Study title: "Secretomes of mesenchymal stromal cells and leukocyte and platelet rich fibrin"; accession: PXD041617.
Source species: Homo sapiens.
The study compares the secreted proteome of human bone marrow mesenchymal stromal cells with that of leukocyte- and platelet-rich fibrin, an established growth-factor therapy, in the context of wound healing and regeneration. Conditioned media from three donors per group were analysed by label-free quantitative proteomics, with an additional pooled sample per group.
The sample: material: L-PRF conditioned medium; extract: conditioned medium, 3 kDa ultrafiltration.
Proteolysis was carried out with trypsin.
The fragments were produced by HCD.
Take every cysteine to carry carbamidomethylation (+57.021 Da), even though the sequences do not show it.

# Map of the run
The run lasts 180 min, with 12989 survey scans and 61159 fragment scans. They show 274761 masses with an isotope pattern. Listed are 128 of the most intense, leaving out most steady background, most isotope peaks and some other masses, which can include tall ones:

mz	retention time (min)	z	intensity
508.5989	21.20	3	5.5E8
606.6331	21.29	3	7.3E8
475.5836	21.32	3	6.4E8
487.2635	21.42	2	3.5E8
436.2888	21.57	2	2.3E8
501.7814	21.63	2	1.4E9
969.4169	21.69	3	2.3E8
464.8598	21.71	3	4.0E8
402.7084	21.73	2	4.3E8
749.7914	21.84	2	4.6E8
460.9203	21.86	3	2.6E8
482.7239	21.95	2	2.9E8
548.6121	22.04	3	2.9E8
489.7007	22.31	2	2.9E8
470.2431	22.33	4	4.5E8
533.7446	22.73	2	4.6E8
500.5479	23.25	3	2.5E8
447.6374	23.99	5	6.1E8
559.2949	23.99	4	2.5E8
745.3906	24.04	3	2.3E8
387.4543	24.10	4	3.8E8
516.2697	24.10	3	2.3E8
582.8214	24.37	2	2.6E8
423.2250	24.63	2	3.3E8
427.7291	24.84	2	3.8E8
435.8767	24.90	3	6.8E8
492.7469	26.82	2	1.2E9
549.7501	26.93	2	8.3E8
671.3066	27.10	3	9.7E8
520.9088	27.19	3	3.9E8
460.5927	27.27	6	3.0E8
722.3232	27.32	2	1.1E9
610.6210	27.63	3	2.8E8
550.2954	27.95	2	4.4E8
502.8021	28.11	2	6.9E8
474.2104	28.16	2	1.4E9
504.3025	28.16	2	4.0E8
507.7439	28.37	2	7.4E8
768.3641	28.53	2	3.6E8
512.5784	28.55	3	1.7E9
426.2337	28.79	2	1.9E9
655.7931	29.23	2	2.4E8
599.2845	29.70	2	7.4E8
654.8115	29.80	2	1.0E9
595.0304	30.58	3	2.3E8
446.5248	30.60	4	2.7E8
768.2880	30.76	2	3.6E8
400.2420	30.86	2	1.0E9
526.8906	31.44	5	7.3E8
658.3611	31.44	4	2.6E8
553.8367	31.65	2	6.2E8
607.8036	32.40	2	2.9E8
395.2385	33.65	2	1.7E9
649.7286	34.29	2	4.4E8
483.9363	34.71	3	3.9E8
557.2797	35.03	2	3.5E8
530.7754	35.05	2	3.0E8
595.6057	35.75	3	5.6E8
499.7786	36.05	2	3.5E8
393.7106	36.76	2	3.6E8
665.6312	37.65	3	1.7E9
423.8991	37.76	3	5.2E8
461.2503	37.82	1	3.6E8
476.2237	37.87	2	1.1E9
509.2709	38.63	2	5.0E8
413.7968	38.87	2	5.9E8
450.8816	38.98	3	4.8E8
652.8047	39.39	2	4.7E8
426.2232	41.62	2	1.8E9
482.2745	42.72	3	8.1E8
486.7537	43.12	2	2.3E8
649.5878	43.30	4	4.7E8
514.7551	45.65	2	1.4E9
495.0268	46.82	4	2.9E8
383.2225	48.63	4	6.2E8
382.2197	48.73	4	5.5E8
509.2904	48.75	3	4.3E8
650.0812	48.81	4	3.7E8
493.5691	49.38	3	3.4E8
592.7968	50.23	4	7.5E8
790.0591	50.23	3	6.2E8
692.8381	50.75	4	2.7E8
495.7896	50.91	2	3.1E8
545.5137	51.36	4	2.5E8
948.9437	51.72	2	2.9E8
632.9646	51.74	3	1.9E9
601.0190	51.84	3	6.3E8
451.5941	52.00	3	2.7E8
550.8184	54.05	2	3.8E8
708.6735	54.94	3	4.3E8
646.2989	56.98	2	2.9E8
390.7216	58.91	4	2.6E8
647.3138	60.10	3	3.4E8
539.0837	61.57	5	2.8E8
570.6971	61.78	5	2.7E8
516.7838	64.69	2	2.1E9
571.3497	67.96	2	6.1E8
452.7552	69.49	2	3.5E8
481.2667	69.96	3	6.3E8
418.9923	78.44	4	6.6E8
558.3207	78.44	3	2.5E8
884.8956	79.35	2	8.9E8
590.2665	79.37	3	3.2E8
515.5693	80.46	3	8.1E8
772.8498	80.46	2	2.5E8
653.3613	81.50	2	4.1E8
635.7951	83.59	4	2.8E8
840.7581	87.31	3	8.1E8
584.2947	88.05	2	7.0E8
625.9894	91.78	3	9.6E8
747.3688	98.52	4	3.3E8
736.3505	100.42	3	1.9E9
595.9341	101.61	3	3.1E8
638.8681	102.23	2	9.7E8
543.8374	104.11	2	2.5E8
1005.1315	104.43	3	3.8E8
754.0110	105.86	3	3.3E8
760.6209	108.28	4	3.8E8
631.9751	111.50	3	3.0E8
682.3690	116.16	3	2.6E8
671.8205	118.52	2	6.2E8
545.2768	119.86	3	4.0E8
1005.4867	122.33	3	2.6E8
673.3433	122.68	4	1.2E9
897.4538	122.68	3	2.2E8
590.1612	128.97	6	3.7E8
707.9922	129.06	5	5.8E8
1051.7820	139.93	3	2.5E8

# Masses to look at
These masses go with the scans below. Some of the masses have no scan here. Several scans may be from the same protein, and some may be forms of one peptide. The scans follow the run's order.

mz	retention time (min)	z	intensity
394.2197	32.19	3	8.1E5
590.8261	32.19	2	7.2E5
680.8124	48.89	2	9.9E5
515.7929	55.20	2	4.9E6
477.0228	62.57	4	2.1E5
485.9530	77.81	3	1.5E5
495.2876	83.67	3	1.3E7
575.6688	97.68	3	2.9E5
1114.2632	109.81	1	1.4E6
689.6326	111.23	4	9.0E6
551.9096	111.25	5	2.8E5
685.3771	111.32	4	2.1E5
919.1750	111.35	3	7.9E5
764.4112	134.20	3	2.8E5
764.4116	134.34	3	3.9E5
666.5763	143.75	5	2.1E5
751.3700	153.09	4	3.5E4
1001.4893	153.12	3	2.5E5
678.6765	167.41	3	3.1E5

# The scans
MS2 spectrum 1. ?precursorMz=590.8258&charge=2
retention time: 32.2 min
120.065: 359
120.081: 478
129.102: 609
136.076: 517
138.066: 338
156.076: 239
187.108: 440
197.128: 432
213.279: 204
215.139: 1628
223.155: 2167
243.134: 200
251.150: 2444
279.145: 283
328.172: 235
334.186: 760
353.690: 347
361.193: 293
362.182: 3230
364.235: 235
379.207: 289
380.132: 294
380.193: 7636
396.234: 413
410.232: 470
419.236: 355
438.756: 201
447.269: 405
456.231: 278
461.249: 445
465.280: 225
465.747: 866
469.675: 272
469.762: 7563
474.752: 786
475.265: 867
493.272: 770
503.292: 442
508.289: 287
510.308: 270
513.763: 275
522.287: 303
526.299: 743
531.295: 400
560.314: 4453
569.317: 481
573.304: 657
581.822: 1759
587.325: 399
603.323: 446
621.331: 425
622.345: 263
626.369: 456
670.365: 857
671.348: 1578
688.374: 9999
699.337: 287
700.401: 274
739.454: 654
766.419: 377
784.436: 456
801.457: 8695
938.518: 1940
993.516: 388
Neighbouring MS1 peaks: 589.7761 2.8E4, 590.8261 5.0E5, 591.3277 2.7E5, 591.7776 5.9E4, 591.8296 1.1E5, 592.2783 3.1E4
Matches:
  ELHIQGNRLT: confident
Ion assignments: y6 at 688.374 | y7 at 801.457 | b3 at 380.193 | y8++ at 469.762 | y5 at 560.314 | b3-H2O at 362.182 | int(LH) at 251.150 | int(LH-CO) at 223.155 | y8 at 938.518 | parent-H2O++ at 581.822 | a2 at 215.139 | y6-NH3 at 671.348 | b4-H2O at 475.265 | b8-H2O++ at 465.747 | y6-H2O at 670.365 | b8++ at 474.752 | b4 at 493.272 | y9++ at 526.299 | y7-NH3 at 784.436 | b5-H2O at 603.323 | y8-NH3++ at 461.249 | y4 at 503.292 | b5 at 621.331 | b9++ at 531.295 | y1 at 120.065 | b9-H2O++ at 522.287 | int(HIQ) at 379.207 | int(QGNR) at 456.231 | int(LHI) at 364.235 | int(GNR) at 328.172 | a4 at 465.280 | b2 at 243.134

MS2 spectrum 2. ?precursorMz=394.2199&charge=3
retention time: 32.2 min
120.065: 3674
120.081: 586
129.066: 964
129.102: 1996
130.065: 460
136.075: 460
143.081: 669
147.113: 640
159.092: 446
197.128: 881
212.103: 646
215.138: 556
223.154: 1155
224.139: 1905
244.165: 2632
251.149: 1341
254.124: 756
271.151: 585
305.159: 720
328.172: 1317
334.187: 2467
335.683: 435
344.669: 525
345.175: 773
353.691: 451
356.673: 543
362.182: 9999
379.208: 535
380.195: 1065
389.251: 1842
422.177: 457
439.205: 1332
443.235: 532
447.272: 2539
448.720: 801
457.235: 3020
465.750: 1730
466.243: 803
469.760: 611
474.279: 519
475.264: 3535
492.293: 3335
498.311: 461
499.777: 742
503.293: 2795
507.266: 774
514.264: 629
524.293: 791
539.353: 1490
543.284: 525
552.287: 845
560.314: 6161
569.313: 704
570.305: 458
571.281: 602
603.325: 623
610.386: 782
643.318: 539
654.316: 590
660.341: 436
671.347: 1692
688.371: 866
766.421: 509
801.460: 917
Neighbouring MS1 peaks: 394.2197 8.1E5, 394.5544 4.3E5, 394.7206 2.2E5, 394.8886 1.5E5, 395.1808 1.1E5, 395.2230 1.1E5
Same neutral mass as scan 1, at another charge and at about the same time. Recurring here: that scan's b3, y1, y4, y5, y6, y7 and y8++.
Matches:
  ELHIQGNRLT: confident
Ion assignments: b3-H2O at 362.182 | y5 at 560.314 | y1 at 120.065 | b4-H2O at 475.264 | int(LHIQ) at 492.293 | y4 at 503.293 | y3 at 389.251 | b8-H2O++ at 465.750 | y6-NH3 at 671.347 | int(LH) at 251.149 | int(GNR) at 328.172 | int(LH-CO) at 223.154 | b3 at 380.195 | y7 at 801.460 | y6 at 688.371 | b8-NH3++ at 466.243 | b5-H2O at 603.325 | y8++ at 469.760 | int(NR) at 271.151 | a2 at 215.138 | int(HIQ) at 379.208 | y5-NH3 at 543.284 | b6-H2O at 660.341 | y6-H2O++ at 335.683

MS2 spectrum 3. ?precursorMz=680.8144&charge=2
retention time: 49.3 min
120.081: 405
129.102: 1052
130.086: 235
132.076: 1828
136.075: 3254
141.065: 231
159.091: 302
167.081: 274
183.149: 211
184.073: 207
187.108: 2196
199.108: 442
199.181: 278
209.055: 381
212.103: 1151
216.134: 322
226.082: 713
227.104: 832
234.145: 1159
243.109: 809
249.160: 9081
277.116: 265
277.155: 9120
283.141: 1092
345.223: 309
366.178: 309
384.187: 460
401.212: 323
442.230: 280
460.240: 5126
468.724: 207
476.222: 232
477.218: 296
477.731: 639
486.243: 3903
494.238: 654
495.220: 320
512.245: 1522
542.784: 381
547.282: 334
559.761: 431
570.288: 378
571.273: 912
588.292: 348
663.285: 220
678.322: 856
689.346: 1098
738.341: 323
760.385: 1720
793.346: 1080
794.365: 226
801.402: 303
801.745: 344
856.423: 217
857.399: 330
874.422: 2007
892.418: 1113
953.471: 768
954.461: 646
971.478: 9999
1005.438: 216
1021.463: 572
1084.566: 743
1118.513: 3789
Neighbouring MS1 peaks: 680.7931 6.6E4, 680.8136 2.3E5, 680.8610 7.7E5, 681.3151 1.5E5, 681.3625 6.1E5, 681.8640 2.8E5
Matches:
  NQPEVDMSDRGI: confident
Ion assignments: y10 at 1118.513 | y8 at 892.418 | y7 at 793.346 | y6 at 678.322 | b2 at 243.109 | b2-NH3 at 226.082 | y9 at 1021.463 | y10++ at 559.761 | y5 at 547.282 | y3 at 345.223

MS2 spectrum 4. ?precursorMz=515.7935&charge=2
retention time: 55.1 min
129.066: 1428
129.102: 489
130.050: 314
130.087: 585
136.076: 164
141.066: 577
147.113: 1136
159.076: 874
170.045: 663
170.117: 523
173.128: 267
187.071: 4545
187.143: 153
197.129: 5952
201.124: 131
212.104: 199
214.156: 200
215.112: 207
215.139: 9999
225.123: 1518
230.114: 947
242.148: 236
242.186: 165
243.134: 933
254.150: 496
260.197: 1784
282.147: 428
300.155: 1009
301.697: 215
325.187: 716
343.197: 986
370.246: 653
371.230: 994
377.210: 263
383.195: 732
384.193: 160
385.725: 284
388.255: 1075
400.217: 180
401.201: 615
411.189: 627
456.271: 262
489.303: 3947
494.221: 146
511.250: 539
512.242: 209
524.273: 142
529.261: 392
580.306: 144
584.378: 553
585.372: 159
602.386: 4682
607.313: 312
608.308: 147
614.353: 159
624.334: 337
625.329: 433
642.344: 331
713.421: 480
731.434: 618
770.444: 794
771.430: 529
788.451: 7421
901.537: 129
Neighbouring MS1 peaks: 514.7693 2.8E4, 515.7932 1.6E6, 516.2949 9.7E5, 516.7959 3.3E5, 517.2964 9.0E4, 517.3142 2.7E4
Matches:
  EIGELTQLK: confident
Ion assignments: a2 at 215.139 | y7 at 788.451 | y5 at 602.386 | int(GE) at 187.071 | y4 at 489.303 | y2 at 260.197 | b2-H2O at 225.123 | y1 at 147.113 | y3 at 388.255 | b3 at 300.155 | y3-NH3 at 371.230 | int(LTQ) at 343.197 | int(TQ) at 230.114 | b2 at 243.134 | int(GE-CO) at 159.076 | y7-H2O at 770.444 | int(LTQ-H2O) at 325.187 | y3-H2O at 370.246 | b4-H2O at 411.189 | y6 at 731.434 | int(GELT) at 401.201 | y1-NH3 at 130.087 | y5-H2O at 584.378 | y7-NH3 at 771.430 | y1-H2O at 129.102 | y6-H2O at 713.421 | b3-H2O at 282.147 | y7-H2O++ at 385.725 | int(QL) at 242.148 | y5++ at 301.697 | int(QL-CO) at 214.156 | int(TQ-H2O) at 212.104 | y2-H2O at 242.186 | b5-H2O at 524.273 | y8 at 901.537

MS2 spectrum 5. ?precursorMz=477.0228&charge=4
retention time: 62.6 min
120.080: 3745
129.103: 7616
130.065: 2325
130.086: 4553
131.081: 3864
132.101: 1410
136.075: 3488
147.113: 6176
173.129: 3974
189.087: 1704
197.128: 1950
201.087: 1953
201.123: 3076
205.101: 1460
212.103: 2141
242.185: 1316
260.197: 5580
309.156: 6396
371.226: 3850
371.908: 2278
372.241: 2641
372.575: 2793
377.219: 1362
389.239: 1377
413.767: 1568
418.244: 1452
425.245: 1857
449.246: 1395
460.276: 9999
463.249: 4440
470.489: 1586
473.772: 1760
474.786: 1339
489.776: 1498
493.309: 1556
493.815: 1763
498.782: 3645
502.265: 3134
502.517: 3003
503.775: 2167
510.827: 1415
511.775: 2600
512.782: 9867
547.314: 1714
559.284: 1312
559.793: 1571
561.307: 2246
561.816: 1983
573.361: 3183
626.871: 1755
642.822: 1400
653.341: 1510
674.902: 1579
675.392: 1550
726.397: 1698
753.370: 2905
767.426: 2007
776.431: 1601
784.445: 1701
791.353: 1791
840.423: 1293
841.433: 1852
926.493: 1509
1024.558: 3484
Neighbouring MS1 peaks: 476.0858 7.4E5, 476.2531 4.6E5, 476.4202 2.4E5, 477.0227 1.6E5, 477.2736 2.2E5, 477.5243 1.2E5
Matches:
  LSHNKLTMVPPNIAELK: confident
Ion assignments: y4 at 460.276 | b9++ at 512.782 | y1-H2O at 129.103 | int(PPN) at 309.156 | y1 at 147.113 | y2 at 260.197 | y1-NH3 at 130.086 | b8++ at 463.249 | a2 at 173.129 | y3-H2O at 371.226 | b9 at 1024.558 | y5 at 573.361 | b2 at 201.123 | b10++ at 561.307 | b9-H2O++ at 503.775 | int(PN) at 212.103 | y7-NH3 at 767.426 | int(AE) at 201.087 | int(VP) at 197.128 | b6-H2O at 675.392 | y3 at 389.239 | y2-H2O at 242.185

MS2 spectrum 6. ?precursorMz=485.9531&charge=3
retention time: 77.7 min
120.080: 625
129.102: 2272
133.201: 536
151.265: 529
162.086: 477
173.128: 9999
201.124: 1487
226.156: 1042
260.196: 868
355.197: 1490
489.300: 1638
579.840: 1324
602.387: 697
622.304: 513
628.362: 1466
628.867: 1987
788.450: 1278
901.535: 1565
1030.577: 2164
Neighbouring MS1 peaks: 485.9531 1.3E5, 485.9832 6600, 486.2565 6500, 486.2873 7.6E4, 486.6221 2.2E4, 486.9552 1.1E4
Compared with scan 4, this peptide measures about 425.27 Da heavier. The peaks in common include scan 4's y2, y4, y5, y7 and y8.
Matches:
  SLPKEIGELTQLK: confident
Ion assignments: a2 at 173.128 | y1-H2O at 129.102 | y9 at 1030.577 | y11++ isotope at 628.867 | y4 at 489.300 | y8 at 901.535 | int(PKE) at 355.197 | b2 at 201.124 | y11++ at 628.362 | y10++ at 579.840 | y7 at 788.450 | int(PK) at 226.156 | y2 at 260.196 | y5 at 602.387

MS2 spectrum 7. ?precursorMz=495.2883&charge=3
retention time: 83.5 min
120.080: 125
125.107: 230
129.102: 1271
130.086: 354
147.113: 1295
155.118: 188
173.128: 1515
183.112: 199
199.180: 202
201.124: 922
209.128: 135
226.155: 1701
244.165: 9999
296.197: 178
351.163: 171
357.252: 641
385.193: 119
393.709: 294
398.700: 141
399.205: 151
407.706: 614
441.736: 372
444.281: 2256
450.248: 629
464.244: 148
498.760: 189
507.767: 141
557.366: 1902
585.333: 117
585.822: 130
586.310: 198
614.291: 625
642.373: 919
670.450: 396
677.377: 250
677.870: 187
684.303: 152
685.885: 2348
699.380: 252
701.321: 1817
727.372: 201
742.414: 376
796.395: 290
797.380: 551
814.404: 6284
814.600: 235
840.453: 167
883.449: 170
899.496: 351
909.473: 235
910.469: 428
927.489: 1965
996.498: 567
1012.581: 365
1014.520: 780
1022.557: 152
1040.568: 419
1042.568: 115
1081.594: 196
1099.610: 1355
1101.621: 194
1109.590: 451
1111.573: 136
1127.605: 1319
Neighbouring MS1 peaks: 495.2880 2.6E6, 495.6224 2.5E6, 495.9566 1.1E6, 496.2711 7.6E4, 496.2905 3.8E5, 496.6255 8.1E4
Matches:
  LSLRDNDLISLPK: confident
Ion assignments: y2 at 244.165 | b7 at 814.404 | y12++ at 685.885 | y4 at 444.281 | b8 at 927.489 | y5 at 557.366 | y2-H2O at 226.155 | a2 at 173.128 | a10 at 1099.610 | b10 at 1127.605 | y1 at 147.113 | y1-H2O at 129.102 | b2 at 201.124 | y11++ at 642.373 | y3 at 357.252 | b7++ at 407.706 | b7-NH3 at 797.380 | b10-H2O at 1109.590 | b8-NH3 at 910.469 | b9 at 1040.568 | y6 at 670.450 | a9 at 1012.581 | y1-NH3 at 130.086 | a8 at 899.496 | b7-H2O at 796.395 | b6 at 699.380 | y12-NH3++ at 677.377 | b8-H2O at 909.473 | b2-H2O at 183.112 | b3-H2O at 296.197 | b9-H2O at 1022.557 | b8++ at 464.244 | b7-H2O++ at 398.700 | y10++ at 585.822 | b5 at 585.333

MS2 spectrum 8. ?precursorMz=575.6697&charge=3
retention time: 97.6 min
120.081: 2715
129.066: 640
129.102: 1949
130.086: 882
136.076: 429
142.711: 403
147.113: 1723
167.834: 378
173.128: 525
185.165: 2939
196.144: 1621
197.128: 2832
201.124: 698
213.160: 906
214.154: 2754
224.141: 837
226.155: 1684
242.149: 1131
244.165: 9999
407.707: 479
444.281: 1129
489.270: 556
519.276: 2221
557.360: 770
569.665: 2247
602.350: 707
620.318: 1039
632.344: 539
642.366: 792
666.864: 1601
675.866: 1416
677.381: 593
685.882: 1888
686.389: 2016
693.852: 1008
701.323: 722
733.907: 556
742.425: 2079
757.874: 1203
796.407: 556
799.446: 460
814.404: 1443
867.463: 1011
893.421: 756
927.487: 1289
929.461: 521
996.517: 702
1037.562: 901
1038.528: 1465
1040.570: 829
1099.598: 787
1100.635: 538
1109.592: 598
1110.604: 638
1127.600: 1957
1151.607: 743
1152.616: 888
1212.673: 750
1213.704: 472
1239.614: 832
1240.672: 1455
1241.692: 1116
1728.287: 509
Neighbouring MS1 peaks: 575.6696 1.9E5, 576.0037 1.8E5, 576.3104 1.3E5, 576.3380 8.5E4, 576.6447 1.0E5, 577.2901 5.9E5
Against scan 7, this peptide measures about 241.14 Da heavier. Shared peaks include that scan's y1, y2, y4, y5, y11++ and y12++.
Matches:
  QILSLRDNDLISLPK: confident
Ion assignments: y2 at 244.165 | a2 at 214.154 | parent-H2O+++ at 569.665 | b9-H2O++ at 519.276 | y13++ at 742.425 | y12++ isotope at 686.389 | y1-H2O at 129.102 | y12++ at 685.882 | y1 at 147.113 | y2-H2O at 226.155 | b9-NH3 at 1038.528 | b12-H2O++ at 675.866 | b2 at 242.149 | y4 at 444.281 | b10-NH3 isotope at 1152.616 | y1-NH3 at 130.086 | b2-H2O at 224.141 | y11++ at 642.366 | y5 at 557.360 | b10-NH3 at 1151.607 | int(LS) at 201.124 | y13-NH3++ at 733.907 | int(LS-CO) at 173.128

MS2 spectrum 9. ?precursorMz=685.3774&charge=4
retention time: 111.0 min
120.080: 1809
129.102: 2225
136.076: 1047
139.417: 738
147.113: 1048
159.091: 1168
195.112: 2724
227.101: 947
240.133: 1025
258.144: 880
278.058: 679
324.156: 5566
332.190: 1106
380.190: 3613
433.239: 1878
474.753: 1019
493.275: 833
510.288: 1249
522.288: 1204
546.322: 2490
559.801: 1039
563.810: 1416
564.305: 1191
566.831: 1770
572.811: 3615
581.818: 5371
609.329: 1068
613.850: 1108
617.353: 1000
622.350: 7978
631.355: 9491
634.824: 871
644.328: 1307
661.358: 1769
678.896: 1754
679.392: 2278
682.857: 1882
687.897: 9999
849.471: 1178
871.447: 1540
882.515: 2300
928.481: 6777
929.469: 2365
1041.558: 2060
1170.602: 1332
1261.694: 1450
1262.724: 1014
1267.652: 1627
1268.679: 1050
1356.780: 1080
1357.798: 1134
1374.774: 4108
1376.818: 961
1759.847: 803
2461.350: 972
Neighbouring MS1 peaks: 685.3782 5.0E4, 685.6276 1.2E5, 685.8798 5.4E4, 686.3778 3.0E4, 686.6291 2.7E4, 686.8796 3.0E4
Against scan 1, this peptide measures about 1557.84 Da heavier. Recurring here: that scan's b3, b4 and b8++.
Matches:
  ELHIQGNRLTVLPPELGN(-17.03)LDLTGQK: leaning
Ion assignments: b12++ at 687.897 | b11++ at 631.355 | b11-H2O++ at 622.350 | y9 at 928.481 | int(PPE) at 324.156 | b10++ at 581.818 | b12 at 1374.774 | b10-H2O++ at 572.811 | b3 at 380.190 | int(PP) at 195.112 | y5 at 546.322 | b12-NH3++ at 679.392 | y1-H2O at 129.102 | y10 at 1041.558 | y13++ at 682.857 | y4 at 433.239 | y6 at 661.358 | b12-H2O++ at 678.896 | y12 at 1267.652 | y8 at 871.447 | b11 at 1261.694 | y11 at 1170.602 | y6-NH3 at 644.328 | b9-H2O++ at 522.288 | b15++ at 849.471 | y3 at 332.190 | b12-H2O at 1356.780 | y1 at 147.113 | b8++ at 474.753 | int(PE) at 227.101 | y2-NH3 at 258.144 | b4 at 493.275

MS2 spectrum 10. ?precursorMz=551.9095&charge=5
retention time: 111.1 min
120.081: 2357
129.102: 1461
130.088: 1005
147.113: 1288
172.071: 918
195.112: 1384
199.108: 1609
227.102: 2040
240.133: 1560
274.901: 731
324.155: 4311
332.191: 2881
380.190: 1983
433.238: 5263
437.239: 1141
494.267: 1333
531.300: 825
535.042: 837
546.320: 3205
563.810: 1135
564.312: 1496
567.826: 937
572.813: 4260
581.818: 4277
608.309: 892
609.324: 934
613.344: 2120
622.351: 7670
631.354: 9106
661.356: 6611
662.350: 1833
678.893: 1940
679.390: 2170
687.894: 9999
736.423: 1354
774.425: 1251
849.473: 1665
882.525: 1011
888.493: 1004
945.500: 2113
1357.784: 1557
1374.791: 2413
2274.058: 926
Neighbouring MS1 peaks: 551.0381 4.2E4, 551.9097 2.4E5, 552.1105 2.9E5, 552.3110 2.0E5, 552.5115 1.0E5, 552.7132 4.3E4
Matches:
  ELHIQGNRLTVLPPELGNLDLTGQK: confident
Ion assignments: b12++ at 687.894 | b11++ at 631.354 | b11-H2O++ at 622.351 | y6 at 661.356 | y4 at 433.238 | int(PPE) at 324.155 | b10++ at 581.818 | b10-H2O++ at 572.813 | y5 at 546.320 | y3 at 332.191 | b12 at 1374.791 | b12-NH3++ at 679.390 | y9 at 945.500 | int(PE) at 227.102 | b3 at 380.190 | b12-H2O++ at 678.893 | b15++ at 849.473 | int(PE-CO) at 199.108 | b12-NH3 at 1357.784 | y1-H2O at 129.102 | int(PP) at 195.112 | b13++ at 736.423 | y1 at 147.113 | y7 at 774.425 | int(LPPE) at 437.239 | y1-NH3 at 130.088 | y8 at 888.493 | int(GN) at 172.071 | b9++ at 531.300

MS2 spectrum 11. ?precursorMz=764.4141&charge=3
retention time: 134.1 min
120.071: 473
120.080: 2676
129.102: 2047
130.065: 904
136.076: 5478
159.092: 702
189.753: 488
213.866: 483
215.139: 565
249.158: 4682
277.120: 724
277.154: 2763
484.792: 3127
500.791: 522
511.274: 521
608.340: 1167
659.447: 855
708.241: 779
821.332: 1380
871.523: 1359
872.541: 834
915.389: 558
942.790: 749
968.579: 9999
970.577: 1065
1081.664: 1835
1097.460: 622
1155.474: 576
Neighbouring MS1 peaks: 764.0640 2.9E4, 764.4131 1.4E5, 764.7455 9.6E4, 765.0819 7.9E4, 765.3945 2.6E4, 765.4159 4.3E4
Matches:
  LYLSDNDFEILPPDIGKLTK: fairly confident
Ion assignments: y9 at 968.579 | imm Y at 136.076 | a2 at 249.158 | y9++ at 484.792 | b2 at 277.154 | imm F at 120.080 | y1-H2O at 129.102 | y10 at 1081.664 | y8 at 871.523 | int(PPDIGK) at 608.340 | y6 at 659.447 | int(FE) at 277.120 | int(LT) at 215.139

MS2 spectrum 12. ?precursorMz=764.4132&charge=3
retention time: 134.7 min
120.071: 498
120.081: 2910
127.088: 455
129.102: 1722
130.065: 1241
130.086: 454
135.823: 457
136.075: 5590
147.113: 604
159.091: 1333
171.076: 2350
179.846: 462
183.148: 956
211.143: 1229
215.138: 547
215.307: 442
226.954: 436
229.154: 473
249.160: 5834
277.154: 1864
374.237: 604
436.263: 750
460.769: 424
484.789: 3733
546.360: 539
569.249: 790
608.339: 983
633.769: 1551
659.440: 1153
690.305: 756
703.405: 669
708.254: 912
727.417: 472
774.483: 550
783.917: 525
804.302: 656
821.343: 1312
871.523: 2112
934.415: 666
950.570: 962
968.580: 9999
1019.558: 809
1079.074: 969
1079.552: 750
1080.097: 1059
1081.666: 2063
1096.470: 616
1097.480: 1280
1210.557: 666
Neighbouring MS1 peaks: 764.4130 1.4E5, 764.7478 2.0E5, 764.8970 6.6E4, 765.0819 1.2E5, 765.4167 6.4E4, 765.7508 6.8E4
The same precursor as scan 11. Recurring here: that scan's b2, y6, y8, y9, y9++ and y10.
Matches:
  LYLSDNDFEILPPDIGKLTK: fairly confident
Ion assignments: y9 at 968.580 | a2 at 249.160 | imm Y at 136.075 | y9++ at 484.789 | imm F at 120.081 | y8 at 871.523 | y10 at 1081.666 | b2 at 277.154 | y1-H2O at 129.102 | b9 at 1097.480 | int(LP) at 211.143 | y6 at 659.440 | int(PPDIGK) at 608.339 | y9-H2O at 950.570 | int(LP-CO) at 183.148 | y8++ at 436.263 | b10 at 1210.557 | y1 at 147.113 | y7 at 774.483 | int(LT) at 215.138 | y5 at 546.360 | y13-NH3++ at 727.417 | y1-NH3 at 130.086

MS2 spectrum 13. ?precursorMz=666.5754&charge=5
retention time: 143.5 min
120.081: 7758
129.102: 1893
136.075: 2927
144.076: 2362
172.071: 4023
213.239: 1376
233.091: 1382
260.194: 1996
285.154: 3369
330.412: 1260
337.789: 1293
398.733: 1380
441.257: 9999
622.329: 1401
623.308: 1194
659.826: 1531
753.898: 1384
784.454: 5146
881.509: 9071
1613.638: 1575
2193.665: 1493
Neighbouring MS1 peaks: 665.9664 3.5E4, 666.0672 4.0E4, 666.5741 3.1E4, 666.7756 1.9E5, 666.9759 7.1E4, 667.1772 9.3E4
Matches:
  NGLFTLSHITQLVLSHNKLTMVPPNIAELK: tentative
Ion assignments: y8++ at 441.257 | y8 at 881.509 | imm F at 120.081 | y7 at 784.454 | b2 at 172.071 | b3 at 285.154 | a2 at 144.076 | y2 at 260.194 | y1-H2O at 129.102

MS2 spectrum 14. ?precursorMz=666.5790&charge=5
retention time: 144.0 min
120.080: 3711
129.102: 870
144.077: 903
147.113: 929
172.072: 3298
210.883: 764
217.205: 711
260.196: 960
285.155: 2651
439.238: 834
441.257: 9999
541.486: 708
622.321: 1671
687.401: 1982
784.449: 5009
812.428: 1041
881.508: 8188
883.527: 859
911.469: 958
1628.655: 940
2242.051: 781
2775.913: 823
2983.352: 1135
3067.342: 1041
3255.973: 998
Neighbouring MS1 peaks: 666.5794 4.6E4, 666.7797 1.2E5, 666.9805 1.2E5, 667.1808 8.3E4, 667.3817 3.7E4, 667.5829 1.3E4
Matches:
  NGLFTLSHITQLVLSHNKLTMVPPNIAELK: tentative
Ion assignments: y8++ at 441.257 | y8 at 881.508 | y7 at 784.449 | imm F at 120.080 | b2 at 172.072 | b3 at 285.155 | y6 at 687.401 | int(PPNIAE) at 622.321 | y2 at 260.196 | y1 at 147.113 | a2 at 144.077 | y1-H2O at 129.102

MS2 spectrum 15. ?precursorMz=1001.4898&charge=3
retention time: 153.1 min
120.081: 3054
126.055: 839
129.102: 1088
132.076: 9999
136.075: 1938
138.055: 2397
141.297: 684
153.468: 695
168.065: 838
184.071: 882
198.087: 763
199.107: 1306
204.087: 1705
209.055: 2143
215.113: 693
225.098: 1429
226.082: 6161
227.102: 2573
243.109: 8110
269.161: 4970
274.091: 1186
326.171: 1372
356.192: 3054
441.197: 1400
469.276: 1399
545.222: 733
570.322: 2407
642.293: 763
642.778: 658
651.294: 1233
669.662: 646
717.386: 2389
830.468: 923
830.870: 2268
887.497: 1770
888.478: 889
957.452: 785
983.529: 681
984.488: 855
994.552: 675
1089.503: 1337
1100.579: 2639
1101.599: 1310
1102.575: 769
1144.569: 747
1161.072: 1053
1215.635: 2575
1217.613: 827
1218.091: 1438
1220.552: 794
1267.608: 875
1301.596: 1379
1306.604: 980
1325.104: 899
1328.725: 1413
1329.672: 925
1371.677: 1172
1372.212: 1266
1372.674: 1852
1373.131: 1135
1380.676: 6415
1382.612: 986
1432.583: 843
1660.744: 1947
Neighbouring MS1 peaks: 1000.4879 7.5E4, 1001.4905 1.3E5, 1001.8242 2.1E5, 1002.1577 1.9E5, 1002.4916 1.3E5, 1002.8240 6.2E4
Matches:
  NQPEVDMSDRGISNMLDVNGLFTLSHI: fairly confident
Ion assignments: b2 at 243.109 | y25++ at 1380.676 | b2-NH3 at 226.082 | y2 at 269.161 | imm F at 120.081 | y3 at 356.192 | y11 at 1215.635 | int(PE) at 227.102 | y5 at 570.322 | y6 at 717.386 | y8 at 887.497 | y22++ at 1218.091 | b2-H2O at 225.098 | y12 at 1328.725 | int(PEVD) at 441.197 | y4 at 469.276 | int(PEV) at 326.171 | int(PE-CO) at 199.107 | y25-H2O++ at 1371.677 | y7 at 830.468 | b23++ at 1267.608 | a2 at 215.113 | y9-H2O at 983.529

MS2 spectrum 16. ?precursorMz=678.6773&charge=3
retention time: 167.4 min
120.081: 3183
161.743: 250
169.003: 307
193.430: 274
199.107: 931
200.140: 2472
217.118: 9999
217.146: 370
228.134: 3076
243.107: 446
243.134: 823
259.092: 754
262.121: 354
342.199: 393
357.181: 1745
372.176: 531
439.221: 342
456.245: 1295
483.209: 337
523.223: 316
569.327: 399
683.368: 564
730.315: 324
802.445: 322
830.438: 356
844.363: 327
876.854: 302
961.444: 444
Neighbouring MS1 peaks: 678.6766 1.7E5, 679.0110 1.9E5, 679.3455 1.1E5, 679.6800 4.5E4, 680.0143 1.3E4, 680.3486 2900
Matches:
  NLEVLNFFNNQIEELPT: fairly confident
Ion assignments: y2 at 217.118 | imm F at 120.081 | b2 at 228.134 | a2 at 200.140 | b4 at 456.245 | y2-H2O at 199.107 | int(LE) at 243.134 | int(EE) at 259.092 | b6 at 683.368 | int(IEE) at 372.176 | int(NQ) at 243.107 | b5 at 569.327 | b7 at 830.438 | b4-NH3 at 439.221 | a7 at 802.445

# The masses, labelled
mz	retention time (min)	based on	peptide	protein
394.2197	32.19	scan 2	ELHIQGNRLT	RSU1
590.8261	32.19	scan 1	ELHIQGNRLT	RSU1
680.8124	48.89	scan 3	NQPEVDMSDRGI	RSU1
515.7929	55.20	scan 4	EIGELTQLK	RSU1
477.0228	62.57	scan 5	LSHNKLTMVPPNIAELK	RSU1
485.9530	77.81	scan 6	SLPKEIGELTQLK	RSU1
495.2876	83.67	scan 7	LSLRDNDLISLPK	RSU1
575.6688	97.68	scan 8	QILSLRDNDLISLPK	RSU1
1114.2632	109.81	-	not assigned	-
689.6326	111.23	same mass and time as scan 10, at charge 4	ELHIQGNRLTVLPPELGNLDLTGQK	RSU1
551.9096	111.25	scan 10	ELHIQGNRLTVLPPELGNLDLTGQK	RSU1
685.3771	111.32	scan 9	ELHIQGNRLTVLPPELGN(-17.03)LDLTGQK (uncertain)	RSU1, if the peptide is right
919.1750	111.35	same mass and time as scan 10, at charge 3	ELHIQGNRLTVLPPELGNLDLTGQK	RSU1
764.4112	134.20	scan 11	LYLSDNDFEILPPDIGKLTK	RSU1
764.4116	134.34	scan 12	LYLSDNDFEILPPDIGKLTK	RSU1
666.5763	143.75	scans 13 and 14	NGLFTLSHITQLVLSHNKLTMVPPNIAELK (uncertain)	RSU1, if the peptide is right
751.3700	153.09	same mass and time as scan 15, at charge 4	NQPEVDMSDRGISNMLDVNGLFTLSHI	RSU1
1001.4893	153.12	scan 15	NQPEVDMSDRGISNMLDVNGLFTLSHI	RSU1
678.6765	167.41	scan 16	NLEVLNFFNNQIEELPT	RSU1

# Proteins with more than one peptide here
- Scans 1, 2, 3, 4, 5, 6, 7, 8, 10, 11, 12, 15 and 16: 11 peptides of Ras suppressor protein 1 (RSU1, Q15404). These scans cover residues 16-42, 47-80, 139-158 and 160-208 of its 277 residues. Scans 9, 13 and 14 may belong here too.